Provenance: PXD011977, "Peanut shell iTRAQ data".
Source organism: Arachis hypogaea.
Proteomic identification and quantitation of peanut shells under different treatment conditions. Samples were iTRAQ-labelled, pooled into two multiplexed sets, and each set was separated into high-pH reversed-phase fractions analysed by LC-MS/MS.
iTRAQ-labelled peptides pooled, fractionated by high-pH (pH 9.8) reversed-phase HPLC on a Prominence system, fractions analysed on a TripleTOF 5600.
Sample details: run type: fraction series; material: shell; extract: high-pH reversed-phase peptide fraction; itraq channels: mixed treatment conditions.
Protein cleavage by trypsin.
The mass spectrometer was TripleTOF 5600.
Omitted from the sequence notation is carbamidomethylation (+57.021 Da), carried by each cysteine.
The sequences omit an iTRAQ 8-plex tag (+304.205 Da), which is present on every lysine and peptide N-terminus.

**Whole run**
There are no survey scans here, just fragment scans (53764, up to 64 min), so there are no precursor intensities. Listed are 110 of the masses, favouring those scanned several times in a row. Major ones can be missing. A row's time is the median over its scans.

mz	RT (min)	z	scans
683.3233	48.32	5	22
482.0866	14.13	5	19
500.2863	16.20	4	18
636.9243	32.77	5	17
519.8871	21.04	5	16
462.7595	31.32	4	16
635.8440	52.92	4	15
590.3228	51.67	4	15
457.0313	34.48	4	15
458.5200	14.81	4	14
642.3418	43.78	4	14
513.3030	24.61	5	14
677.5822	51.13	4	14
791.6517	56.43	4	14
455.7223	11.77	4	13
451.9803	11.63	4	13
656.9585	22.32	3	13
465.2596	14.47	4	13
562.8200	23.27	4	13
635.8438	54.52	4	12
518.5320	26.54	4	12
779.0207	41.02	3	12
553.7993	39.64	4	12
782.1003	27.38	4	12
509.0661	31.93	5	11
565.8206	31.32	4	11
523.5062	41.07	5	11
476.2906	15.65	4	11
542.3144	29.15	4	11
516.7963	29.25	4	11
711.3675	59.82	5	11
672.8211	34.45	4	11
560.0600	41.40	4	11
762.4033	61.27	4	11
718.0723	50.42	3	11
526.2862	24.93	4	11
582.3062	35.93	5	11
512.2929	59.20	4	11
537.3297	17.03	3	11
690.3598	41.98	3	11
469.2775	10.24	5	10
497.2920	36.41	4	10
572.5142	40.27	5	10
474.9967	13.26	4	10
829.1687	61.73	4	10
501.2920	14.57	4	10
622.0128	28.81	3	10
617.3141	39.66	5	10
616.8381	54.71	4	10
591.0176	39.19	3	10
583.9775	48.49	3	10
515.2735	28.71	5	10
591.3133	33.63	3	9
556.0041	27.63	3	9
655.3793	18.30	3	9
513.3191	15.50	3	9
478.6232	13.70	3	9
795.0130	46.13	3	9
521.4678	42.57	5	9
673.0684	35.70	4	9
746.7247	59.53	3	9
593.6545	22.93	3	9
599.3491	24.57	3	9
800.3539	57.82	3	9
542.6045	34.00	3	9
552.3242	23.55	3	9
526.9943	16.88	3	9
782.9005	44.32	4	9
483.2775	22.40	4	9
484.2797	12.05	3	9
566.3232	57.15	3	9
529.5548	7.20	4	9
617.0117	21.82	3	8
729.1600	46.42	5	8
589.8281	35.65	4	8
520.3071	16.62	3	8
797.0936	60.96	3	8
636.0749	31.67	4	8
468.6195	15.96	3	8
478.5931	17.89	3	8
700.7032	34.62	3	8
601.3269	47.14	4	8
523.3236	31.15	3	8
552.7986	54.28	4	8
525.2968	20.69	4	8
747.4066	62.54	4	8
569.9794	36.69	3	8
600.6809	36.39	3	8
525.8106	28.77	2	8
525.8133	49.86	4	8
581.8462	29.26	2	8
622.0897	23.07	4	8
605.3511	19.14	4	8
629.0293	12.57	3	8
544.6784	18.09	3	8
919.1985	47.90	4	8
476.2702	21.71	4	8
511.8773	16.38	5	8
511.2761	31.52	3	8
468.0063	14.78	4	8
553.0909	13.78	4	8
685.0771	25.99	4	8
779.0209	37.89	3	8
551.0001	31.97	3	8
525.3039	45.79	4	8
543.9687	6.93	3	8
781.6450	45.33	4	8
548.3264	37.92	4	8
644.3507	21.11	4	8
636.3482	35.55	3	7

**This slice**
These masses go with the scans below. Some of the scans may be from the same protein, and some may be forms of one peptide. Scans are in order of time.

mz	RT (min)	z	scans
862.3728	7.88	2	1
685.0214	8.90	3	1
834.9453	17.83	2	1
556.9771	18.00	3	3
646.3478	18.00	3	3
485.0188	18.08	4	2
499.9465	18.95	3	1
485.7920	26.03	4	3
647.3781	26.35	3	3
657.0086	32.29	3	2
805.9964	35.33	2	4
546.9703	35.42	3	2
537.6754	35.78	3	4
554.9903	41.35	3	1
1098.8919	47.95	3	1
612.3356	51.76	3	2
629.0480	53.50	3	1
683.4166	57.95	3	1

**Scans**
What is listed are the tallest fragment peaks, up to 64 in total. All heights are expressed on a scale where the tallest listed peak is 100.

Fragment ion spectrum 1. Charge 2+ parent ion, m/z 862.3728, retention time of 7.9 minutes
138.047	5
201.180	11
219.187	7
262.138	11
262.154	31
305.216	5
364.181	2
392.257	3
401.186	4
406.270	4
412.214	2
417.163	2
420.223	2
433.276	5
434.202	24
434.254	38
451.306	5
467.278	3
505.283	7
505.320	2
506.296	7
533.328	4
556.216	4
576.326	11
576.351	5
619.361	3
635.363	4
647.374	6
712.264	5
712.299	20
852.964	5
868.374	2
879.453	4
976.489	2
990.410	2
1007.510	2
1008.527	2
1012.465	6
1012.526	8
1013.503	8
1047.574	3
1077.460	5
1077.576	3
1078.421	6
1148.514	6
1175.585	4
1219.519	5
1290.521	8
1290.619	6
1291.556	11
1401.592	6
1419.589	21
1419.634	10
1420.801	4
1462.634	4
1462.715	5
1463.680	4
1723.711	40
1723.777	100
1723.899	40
Interpreted peaks: 262.154 y2; 434.202 y4; 712.299 y6; 1290.521 y12; 434.254 b1; 505.283 b2; 576.326 b3; 647.374 b4; 1462.634 b11; 879.453 b6-H2O; 1723.777 parent; 305.216 tag ion
Rank 1: EAAASYDYDGDSR 99%

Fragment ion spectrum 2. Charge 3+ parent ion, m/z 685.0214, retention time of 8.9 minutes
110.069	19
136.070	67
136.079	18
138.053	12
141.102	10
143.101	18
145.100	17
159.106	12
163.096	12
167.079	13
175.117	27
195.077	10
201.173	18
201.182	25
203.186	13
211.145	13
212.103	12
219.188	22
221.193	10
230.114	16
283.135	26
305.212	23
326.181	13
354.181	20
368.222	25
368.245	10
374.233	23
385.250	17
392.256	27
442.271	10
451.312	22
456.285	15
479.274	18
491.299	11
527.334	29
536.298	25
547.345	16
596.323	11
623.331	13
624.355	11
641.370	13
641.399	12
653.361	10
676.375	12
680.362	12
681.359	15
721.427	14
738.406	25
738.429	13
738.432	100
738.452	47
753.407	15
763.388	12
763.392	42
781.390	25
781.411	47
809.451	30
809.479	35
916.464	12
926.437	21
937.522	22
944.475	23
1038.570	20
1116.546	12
Interpreted peaks: 175.117 y1; 385.250 y3; 456.285 y4; 527.334 y5; 641.370 y6; 738.429 y7; 809.451 y8; 937.522 y9; 1038.570 y10; 479.274 b2; 536.298 b3; 623.331 b4; 680.362 b5; 781.390 b6; 944.475 b7; 1116.546 b9; 368.222 y3-NH3; 624.355 y6-NH3; 763.388 b6-H2O; 926.437 b7-H2O; 753.407 a6; 916.464 a7; 136.079 Y immonium; 305.212 tag ion
Rank 1: SSGSGTYATQAPNAAPLR 99%

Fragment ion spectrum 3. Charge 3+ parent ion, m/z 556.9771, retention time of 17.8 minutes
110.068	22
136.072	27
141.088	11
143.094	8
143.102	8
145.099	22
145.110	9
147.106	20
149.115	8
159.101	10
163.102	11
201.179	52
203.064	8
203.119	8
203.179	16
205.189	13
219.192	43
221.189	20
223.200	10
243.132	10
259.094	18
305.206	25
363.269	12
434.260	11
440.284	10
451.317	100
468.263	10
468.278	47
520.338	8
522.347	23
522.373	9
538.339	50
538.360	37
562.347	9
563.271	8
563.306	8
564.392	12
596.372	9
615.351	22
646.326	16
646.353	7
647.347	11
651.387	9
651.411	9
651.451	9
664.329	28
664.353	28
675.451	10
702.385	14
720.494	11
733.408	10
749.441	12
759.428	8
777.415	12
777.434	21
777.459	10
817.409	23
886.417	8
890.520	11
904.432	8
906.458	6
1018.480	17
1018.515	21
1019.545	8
Interpreted peaks: 451.317 y1; 538.360 y2; 468.278 b1; 615.351 b2; 702.385 b3; 817.409 b4; 904.432 b5; 1018.480 b6; 520.338 y2-H2O; 886.417 b5-H2O; 440.284 a1
Rank 1: YFSDSNLSK 99%

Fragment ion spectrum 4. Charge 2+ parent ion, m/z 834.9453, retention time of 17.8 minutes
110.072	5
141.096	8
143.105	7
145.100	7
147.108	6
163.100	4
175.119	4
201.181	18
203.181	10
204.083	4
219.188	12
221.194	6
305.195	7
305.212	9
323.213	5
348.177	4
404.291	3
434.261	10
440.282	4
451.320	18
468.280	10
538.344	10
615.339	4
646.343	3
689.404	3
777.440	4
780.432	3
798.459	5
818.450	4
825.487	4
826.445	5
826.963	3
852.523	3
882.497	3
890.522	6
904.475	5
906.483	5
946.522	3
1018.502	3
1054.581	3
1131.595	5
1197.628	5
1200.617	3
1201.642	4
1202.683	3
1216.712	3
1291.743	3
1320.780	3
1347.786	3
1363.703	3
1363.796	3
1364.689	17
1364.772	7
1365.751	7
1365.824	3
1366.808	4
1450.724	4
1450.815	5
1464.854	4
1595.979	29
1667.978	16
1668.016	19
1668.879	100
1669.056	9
Same neutral mass as scan 3, at another charge and at about the same time. Shared peaks include that scan's b1, b2 and y1.
Interpreted peaks: 451.320 y1; 538.344 y2; 852.523 y5; 1054.581 y7; 1201.642 y8; 468.280 b1; 615.339 b2; 440.282 a1; 826.445 parent-NH3++; 305.212 tag ion
Rank 1: YFSDSNLSK 90%

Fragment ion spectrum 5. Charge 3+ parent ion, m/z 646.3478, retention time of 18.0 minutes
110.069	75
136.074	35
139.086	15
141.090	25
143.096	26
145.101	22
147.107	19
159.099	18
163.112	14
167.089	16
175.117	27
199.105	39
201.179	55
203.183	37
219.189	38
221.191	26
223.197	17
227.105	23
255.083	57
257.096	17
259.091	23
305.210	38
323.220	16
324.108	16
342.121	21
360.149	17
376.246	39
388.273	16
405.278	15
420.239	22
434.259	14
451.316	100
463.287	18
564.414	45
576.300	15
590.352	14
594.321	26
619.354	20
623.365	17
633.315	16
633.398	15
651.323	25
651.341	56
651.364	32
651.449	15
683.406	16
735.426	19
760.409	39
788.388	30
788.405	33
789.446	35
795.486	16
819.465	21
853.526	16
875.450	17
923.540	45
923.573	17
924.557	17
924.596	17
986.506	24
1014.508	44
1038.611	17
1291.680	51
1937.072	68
Interpreted peaks: 451.316 y1; 923.540 y5; 376.246 b1; 463.287 b2; 594.321 b3; 651.341 b4; 788.405 b5; 1014.508 b7; 760.409 a5; 986.506 a7; 110.069 H immonium; 305.210 tag ion
Rank 1: ASMGHPEPFDLK 99%

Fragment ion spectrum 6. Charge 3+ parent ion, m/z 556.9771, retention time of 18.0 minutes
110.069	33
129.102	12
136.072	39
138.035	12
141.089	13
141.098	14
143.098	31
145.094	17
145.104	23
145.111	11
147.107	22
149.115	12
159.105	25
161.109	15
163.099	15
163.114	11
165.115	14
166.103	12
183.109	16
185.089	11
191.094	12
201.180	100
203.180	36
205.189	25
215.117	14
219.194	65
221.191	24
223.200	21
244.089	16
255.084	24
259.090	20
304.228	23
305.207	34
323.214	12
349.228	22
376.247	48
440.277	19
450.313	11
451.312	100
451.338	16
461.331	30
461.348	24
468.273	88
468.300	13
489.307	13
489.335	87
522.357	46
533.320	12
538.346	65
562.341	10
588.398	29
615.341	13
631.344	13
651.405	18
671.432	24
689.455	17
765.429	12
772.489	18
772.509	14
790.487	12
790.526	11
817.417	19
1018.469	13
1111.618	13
Same precursor as scan 3 and at about the same time. The peaks in common include that scan's b1, b2, b6, y1 and y2.
Interpreted peaks: 451.312 y1; 538.346 y2; 468.273 b1; 615.341 b2; 1018.469 b6; 440.277 a1; 136.072 Y immonium
Rank 1: YFSDSNLSK 99%

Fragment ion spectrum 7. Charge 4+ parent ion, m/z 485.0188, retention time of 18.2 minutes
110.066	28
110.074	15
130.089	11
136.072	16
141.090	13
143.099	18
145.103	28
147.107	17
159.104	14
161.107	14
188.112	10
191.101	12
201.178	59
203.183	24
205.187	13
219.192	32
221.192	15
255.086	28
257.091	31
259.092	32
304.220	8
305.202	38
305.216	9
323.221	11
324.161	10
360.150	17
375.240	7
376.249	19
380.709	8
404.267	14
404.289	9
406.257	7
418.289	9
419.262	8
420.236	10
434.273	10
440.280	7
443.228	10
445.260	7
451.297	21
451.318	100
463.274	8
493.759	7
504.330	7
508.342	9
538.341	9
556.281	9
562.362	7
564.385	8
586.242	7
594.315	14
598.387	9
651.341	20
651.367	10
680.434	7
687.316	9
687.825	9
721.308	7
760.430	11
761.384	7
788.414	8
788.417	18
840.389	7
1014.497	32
The same neutral mass as scan 5, in a different charge state and at about the same time. Recurring here: scan 5's b1, b3, b4, b5, b7 and y1.
Interpreted peaks: 451.318 y1; 376.249 b1; 463.274 b2; 594.315 b3; 651.341 b4; 788.414 b5; 443.228 b6++; 1014.497 b7; 556.281 b8++; 687.316 b10++; 110.074 H immonium
Rank 1: ASMGHPEPFDLK 99%

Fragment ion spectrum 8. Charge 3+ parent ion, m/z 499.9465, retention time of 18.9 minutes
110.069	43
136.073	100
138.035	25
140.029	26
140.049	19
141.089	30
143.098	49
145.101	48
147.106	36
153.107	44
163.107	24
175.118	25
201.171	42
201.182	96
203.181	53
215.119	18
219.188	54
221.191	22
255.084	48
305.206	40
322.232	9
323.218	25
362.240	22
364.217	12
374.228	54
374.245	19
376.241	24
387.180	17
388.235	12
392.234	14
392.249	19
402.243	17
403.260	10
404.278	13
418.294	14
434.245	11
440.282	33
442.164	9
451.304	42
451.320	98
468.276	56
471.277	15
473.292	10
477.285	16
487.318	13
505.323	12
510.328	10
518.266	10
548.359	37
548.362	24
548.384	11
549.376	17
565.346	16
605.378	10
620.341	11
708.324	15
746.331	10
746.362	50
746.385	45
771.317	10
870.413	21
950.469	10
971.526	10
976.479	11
Interpreted peaks: 451.320 y1; 548.362 y2; 434.245 y5++; 468.276 b1; 746.362 b3; 950.469 b5; 440.282 a1; 136.073 Y immonium
Rank 1: YYDFGPK 98%

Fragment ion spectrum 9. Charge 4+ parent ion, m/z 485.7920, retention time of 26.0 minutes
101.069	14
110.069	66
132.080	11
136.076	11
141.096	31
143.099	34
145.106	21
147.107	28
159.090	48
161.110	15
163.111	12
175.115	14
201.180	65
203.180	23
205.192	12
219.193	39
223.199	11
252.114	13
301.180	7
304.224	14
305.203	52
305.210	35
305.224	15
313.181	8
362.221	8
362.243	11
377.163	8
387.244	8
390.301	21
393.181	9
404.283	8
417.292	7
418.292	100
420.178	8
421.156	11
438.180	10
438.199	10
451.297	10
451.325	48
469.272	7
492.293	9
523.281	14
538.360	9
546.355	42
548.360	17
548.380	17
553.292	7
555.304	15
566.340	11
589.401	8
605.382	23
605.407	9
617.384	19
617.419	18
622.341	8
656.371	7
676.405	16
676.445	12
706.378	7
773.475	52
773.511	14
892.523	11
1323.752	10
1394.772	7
Interpreted peaks: 451.325 y1; 548.380 y2; 605.382 y3; 773.475 y5; 387.244 y5++; 1323.752 y9; 1394.772 y10; 418.292 b1; 546.355 b2; 617.384 b3; 390.301 a1; 589.401 a3; 101.069 Q immonium; 110.069 H immonium; 159.090 W immonium; 305.210 tag ion
Rank 1: LQALWNHPAGPK 99%

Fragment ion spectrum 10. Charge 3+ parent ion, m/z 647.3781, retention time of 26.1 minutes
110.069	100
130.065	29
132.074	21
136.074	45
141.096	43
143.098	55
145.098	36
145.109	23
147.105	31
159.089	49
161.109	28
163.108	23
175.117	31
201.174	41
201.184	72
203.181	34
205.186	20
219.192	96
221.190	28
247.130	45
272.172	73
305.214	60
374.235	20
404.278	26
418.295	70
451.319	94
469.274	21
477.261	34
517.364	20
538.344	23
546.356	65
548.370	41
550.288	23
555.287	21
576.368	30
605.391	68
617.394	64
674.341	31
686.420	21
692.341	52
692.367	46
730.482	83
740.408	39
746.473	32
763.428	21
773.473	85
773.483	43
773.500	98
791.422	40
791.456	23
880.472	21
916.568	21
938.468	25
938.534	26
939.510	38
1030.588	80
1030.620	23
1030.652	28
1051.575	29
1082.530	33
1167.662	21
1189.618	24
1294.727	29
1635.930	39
Same neutral mass as scan 9, in a different charge state and at about the same time. The peaks in common include scan 9's b1, b2, b3, y1, y2, y3 and y5.
Interpreted peaks: 451.319 y1; 548.370 y2; 605.391 y3; 773.483 y5; 418.295 b1; 546.356 b2; 617.394 b3; 730.482 b4; 916.568 b5; 1030.588 b6; 1167.662 b7; 110.069 H immonium; 159.089 W immonium; 305.214 tag ion
Rank 1: LQALWNHPAGPK 99%

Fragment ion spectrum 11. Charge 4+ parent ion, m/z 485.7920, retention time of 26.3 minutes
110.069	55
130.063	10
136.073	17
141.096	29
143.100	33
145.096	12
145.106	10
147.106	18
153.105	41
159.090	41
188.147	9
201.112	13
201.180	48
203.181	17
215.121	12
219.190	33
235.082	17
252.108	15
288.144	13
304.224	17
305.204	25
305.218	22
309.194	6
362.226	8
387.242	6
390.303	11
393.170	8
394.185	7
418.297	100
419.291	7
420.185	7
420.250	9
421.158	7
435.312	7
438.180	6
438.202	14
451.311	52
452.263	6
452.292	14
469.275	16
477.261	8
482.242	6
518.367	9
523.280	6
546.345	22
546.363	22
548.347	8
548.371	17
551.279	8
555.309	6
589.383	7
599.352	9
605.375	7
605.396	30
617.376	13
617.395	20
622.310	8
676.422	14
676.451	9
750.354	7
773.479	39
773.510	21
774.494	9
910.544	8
Same precursor as scan 9 and at about the same time. Shared peaks include that scan's b1, b2, b3, y2, y3, y5 and y5++.
Interpreted peaks: 451.311 y1; 548.371 y2; 605.396 y3; 676.422 y4; 773.479 y5; 387.242 y5++; 910.544 y6; 418.297 b1; 546.363 b2; 617.395 b3; 390.303 a1; 518.367 a2; 110.069 H immonium; 159.090 W immonium
Rank 1: LQALWNHPAGPK 99%

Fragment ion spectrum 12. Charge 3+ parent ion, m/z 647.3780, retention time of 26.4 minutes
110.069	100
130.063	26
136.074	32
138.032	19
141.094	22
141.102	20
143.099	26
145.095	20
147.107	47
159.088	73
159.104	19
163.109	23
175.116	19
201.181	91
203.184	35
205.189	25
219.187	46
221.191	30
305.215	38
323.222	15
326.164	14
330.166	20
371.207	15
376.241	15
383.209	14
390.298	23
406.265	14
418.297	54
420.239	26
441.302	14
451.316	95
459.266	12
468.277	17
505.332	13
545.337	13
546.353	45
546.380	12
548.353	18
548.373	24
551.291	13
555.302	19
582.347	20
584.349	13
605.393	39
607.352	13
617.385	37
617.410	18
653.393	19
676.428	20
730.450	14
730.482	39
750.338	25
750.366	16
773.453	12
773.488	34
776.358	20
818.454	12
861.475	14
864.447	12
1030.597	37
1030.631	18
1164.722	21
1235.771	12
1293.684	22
The same precursor as scan 10 and at about the same time. The peaks in common include scan 10's b2, b3, b4, b6, y1, y2, y3 and y5.
Interpreted peaks: 451.316 y1; 548.373 y2; 605.393 y3; 676.428 y4; 773.488 y5; 418.297 b1; 546.353 b2; 617.385 b3; 730.482 b4; 1030.597 b6; 390.298 a1; 371.207 ALW internal; 110.069 H immonium; 305.215 tag ion
Rank 1: LQALWNHPAGPK 99%

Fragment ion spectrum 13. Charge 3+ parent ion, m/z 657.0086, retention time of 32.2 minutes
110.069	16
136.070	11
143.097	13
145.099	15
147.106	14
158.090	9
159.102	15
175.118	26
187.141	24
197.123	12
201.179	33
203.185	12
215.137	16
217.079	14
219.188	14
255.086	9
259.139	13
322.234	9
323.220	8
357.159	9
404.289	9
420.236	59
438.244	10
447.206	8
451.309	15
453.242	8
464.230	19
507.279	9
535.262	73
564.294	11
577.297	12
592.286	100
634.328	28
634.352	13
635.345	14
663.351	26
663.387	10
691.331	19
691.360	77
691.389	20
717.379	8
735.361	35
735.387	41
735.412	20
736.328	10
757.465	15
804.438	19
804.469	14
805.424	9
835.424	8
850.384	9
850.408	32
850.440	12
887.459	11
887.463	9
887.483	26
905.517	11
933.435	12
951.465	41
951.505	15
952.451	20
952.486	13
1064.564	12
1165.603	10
Interpreted peaks: 175.118 y1; 464.230 y4; 634.328 y6; 735.387 y7; 850.408 y8; 951.465 y9; 1165.603 y11; 420.236 b1; 158.090 y1-NH3; 259.139 y2-NH3; 447.206 y4-NH3; 717.379 y7-H2O; 933.435 y9-H2O; 887.483 b6-NH3
Rank 1: DNGVITITDTGIGMTR via the M+1 peak 90%

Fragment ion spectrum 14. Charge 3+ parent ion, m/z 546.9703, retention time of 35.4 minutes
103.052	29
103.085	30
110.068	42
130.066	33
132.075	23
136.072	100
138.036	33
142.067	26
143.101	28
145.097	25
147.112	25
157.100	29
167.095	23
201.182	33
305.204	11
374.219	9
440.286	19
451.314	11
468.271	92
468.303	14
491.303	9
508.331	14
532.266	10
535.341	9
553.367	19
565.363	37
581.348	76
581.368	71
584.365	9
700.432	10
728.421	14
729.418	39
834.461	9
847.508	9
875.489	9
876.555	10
Interpreted peaks: no assignments
Rank 1: unknown

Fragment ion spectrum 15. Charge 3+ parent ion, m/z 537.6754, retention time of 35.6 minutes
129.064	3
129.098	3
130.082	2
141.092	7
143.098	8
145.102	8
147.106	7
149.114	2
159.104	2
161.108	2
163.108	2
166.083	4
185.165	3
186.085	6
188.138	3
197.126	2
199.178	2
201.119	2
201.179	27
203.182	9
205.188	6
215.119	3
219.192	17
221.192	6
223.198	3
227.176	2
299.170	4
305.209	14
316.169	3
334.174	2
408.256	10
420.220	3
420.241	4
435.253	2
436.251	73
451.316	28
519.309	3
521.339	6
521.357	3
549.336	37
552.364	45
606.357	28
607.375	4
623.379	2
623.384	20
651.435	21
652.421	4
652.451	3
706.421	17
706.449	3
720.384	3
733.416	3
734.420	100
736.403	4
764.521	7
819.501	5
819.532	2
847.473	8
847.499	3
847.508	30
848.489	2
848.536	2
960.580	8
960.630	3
Interpreted peaks: 451.316 y1; 552.364 y2; 651.435 y3; 764.521 y4; 436.251 b1; 549.336 b2; 606.357 b3; 734.420 b4; 847.499 b5; 960.580 b6; 408.256 a1; 521.339 a2; 706.421 a4; 819.501 a5; 199.178 IL-CO internal; 227.176 IL internal; 299.170 LGQ internal
Rank 1: MLGQILVTK 99%

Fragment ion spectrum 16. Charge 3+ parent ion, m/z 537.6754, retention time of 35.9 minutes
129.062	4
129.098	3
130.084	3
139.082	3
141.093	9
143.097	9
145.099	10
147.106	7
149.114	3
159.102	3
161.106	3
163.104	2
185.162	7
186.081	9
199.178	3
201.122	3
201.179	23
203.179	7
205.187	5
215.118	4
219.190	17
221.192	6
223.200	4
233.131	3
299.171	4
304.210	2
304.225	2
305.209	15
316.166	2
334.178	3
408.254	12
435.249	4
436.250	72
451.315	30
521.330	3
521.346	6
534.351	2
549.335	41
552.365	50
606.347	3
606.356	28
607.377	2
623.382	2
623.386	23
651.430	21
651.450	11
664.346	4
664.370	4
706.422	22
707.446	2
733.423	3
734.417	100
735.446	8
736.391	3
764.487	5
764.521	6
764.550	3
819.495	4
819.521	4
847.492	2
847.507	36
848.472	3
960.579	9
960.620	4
The same precursor as scan 15 and at about the same time. Recurring here: that scan's b3, b4, b5, b6, y1, y2, y3 and y4.
Interpreted peaks: 451.315 y1; 552.365 y2; 651.430 y3; 764.521 y4; 436.250 b1; 549.335 b2; 606.356 b3; 734.417 b4; 847.507 b5; 960.579 b6; 534.351 y2-H2O; 408.254 a1; 521.346 a2; 706.422 a4; 201.122 VT internal; 299.171 LGQ internal; 305.209 tag ion
Rank 1: MLGQILVTK 99%

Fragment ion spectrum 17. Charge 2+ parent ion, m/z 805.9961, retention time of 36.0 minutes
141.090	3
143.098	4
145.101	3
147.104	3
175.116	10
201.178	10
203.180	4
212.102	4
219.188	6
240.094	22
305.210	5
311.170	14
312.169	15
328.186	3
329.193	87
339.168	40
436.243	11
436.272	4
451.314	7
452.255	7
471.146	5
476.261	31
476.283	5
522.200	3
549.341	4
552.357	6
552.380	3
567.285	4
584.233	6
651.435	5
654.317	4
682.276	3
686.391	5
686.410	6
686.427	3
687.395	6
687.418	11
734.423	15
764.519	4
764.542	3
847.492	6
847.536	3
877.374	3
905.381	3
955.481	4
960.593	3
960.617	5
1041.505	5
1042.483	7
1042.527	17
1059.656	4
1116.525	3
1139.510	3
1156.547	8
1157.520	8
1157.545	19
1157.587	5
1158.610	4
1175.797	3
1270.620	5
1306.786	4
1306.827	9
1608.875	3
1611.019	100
Same neutral mass as scan 15, in a different charge state and at about the same time. Recurring here: scan 15's b2, b4, b5, b6, y1, y2, y3 and y4.
Interpreted peaks: 451.314 y1; 552.357 y2; 651.435 y3; 764.519 y4; 549.341 b2; 734.423 b4; 847.492 b5; 960.593 b6; 1059.656 b7; 1611.019 parent
Rank 1: MLGQILVTK 90%

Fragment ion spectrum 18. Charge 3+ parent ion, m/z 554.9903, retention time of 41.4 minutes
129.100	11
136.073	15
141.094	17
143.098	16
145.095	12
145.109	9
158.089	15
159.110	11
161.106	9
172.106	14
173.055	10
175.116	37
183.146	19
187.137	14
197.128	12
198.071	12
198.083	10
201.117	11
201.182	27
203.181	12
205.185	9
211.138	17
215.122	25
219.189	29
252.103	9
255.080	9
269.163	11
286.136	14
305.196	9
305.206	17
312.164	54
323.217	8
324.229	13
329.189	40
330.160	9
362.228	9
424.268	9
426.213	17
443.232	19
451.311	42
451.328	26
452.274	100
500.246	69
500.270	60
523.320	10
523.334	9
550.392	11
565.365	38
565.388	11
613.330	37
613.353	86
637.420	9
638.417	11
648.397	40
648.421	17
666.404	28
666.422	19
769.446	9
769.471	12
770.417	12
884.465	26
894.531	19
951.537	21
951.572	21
Interpreted peaks: 175.116 y1; 329.189 y3; 443.232 y4; 500.246 y5; 613.353 y6; 769.446 y8; 884.465 y9; 452.274 b1; 565.365 b2; 666.404 b3; 894.531 b5; 951.537 b6; 158.089 y1-NH3; 312.164 y3-NH3; 426.213 y4-NH3; 648.397 b3-H2O; 638.417 a3; 286.136 IDG internal
Rank 1: FLTIDGVIGNPGR 99%

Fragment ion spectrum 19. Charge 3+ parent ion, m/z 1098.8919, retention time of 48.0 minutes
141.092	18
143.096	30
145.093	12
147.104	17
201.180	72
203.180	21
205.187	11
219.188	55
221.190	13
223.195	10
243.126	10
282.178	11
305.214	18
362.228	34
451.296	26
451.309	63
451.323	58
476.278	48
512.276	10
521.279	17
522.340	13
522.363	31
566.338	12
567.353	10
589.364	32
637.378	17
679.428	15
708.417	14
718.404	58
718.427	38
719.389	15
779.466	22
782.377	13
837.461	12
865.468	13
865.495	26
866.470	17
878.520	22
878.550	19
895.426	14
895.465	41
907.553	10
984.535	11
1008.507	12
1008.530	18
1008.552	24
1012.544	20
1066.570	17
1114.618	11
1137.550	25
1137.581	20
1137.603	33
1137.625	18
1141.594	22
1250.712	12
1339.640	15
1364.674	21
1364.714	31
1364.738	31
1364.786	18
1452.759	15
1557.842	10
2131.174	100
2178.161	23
Interpreted peaks: 451.323 y1; 522.363 y2; 637.378 y3; 708.417 y4; 779.466 y5; 878.520 y6; 521.279 b2; 782.377 b4; 895.465 b5; 1008.530 b6; 1137.581 b7; 1364.714 b9; 1557.842 b11-NH3; 512.276 PLAET internal; 305.214 tag ion
Rank 1: TDCTLLEINPLAETADNQLVAADAK 99%
Probable co-eluting peptide: GNLEFFEM(+15.99)DLLDK, charge 2, m/z 1098.05; its peaks: 476.278 b2; 589.364 b3; 679.428 y3; 718.404 b4; 1012.544 b6; 1141.594 b7

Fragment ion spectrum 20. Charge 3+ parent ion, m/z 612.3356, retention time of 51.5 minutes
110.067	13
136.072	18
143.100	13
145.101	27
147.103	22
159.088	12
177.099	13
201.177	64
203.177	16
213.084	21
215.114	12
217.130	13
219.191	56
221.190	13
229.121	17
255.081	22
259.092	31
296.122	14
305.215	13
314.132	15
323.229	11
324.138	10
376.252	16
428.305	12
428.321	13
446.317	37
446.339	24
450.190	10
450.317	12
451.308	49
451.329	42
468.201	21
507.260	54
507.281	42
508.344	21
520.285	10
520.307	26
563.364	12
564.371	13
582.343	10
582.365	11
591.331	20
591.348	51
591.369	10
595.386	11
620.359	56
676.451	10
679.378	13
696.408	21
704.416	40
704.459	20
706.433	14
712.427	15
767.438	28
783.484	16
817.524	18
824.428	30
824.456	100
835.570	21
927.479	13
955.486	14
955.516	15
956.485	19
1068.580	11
Interpreted peaks: 451.329 y1; 582.365 y2; 696.408 y3; 507.281 b2; 620.359 b3; 767.438 b4; 824.456 b5; 955.486 b6; 1068.580 b7; 679.378 y3-NH3; 305.215 tag ion
Rank 1: SDLFGMLANMK 99%

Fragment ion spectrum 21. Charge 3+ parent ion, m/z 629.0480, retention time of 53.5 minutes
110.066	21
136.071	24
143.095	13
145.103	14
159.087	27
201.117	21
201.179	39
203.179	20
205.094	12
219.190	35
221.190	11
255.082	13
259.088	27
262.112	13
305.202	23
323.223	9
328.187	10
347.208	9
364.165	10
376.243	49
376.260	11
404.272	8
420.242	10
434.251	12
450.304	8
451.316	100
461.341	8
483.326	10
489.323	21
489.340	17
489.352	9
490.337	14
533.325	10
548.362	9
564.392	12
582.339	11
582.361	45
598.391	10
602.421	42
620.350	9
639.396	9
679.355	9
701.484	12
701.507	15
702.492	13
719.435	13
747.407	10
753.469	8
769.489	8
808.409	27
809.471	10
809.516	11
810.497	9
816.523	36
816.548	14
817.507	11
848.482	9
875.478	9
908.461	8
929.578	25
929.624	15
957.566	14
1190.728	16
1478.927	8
Interpreted peaks: 451.316 y1; 582.361 y2; 809.471 y5; 376.243 b1; 489.340 b2; 602.421 b3; 701.484 b4; 816.523 b5; 1190.728 b9; 461.341 a2; 328.187 LVN(+0.98) internal
Rank 1: AILVN(+0.98)IFGGIMK 99%

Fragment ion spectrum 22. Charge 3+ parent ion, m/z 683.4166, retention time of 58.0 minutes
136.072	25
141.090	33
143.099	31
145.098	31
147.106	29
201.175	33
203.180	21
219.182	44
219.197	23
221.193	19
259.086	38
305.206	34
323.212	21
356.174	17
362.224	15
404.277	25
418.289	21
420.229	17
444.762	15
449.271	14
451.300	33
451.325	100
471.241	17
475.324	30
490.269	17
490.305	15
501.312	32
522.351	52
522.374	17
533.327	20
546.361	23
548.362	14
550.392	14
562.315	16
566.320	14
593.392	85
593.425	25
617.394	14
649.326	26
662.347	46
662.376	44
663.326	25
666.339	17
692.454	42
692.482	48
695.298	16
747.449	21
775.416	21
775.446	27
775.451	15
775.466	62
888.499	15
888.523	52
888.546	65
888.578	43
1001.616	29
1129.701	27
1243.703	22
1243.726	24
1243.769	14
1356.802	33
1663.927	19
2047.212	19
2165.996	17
Interpreted peaks: 451.325 y1; 522.351 y2; 593.392 y3; 692.454 y4; 533.327 b2; 662.376 b3; 775.451 b4; 888.523 b5; 1001.616 b6; 1243.726 b8; 1356.802 b9
Rank 1: DLELLLQNLVAAK 99%

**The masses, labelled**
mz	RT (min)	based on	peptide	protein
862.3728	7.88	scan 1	EAAASYDYDGDSR	Transmembrane protein 33 homolog (A0A444WP01)
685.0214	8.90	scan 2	SSGSGTYATQAPNAAPLR	Transmembrane protein 33 homolog (A0A444WP01)
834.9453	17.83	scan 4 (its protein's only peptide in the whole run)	YFSDSNLSK	Short-chain dehydrogenase TIC 32 (A0A445BG39) (rests on one peptide)
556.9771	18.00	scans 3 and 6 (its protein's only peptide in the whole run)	YFSDSNLSK	Short-chain dehydrogenase TIC 32 (A0A445BG39) (rests on one peptide)
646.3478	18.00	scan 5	ASMGHPEPFDLK	non-reducing end alpha-L-arabinofuranosidase (A0A445CRN7)
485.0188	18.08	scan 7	ASMGHPEPFDLK	non-reducing end alpha-L-arabinofuranosidase (A0A445CRN7)
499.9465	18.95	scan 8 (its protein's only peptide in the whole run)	YYDFGPK	Maspardin (A0A445AT42) (rests on one peptide)
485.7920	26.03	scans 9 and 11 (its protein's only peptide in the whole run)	LQALWNHPAGPK	Mitochondrial pyruvate carrier (A0A445DJE5) (rests on one peptide)
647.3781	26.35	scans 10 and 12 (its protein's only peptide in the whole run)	LQALWNHPAGPK	Mitochondrial pyruvate carrier (A0A445DJE5) (rests on one peptide)
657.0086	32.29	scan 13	DNGVITITDTGIGMTR via the M+1 peak	Uncharacterized protein (A0A445C2U4)
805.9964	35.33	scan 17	MLGQILVTK	Succinate--CoA ligase [ADP-forming] subunit beta, mitochondrial (A0A445EGP6)
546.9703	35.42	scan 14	unassigned	-
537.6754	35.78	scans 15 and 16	MLGQILVTK	Succinate--CoA ligase [ADP-forming] subunit beta, mitochondrial (A0A445EGP6)
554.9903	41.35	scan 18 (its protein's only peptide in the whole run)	FLTIDGVIGNPGR	Miraculin (A0A445D407) (rests on one peptide)
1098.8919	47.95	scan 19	TDCTLLEINPLAETADNQLVAADAK	Succinate--CoA ligase [ADP-forming] subunit beta, mitochondrial (A0A445EGP6)
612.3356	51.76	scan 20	SDLFGMLANMK	non-reducing end alpha-L-arabinofuranosidase (A0A445CRN7)
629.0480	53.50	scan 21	AILVN(+0.98)IFGGIMK	Succinate--CoA ligase [ADP-forming] subunit beta, mitochondrial (A0A445EGP6)
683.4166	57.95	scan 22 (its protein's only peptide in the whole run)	DLELLLQNLVAAK	Haloacid dehalogenase-like hydrolase domain-containing protein (A0A445DMX2) (rests on one peptide)

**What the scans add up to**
- Scans 1 and 2: 2 peptides of Transmembrane protein 33 homolog (Ahy_Scaffold8g108454, A0A444WP01). These scans cover residues 11-23 and 97-114 of its 339 residues.
- Scans 5, 7 and 20: 2 peptides of non-reducing end alpha-L-arabinofuranosidase (Ahy_A06g028806, A0A445CRN7). These scans cover residues 244-254 and 365-376 of its 673 residues.
- Scans 15, 16, 17, 19 and 21: 3 peptides of Succinate--CoA ligase [ADP-forming] subunit beta, mitochondrial (Ahy_A02g009260, A0A445EGP6). These scans cover residues 111-119, 226-250 and 348-359 of its 421 residues.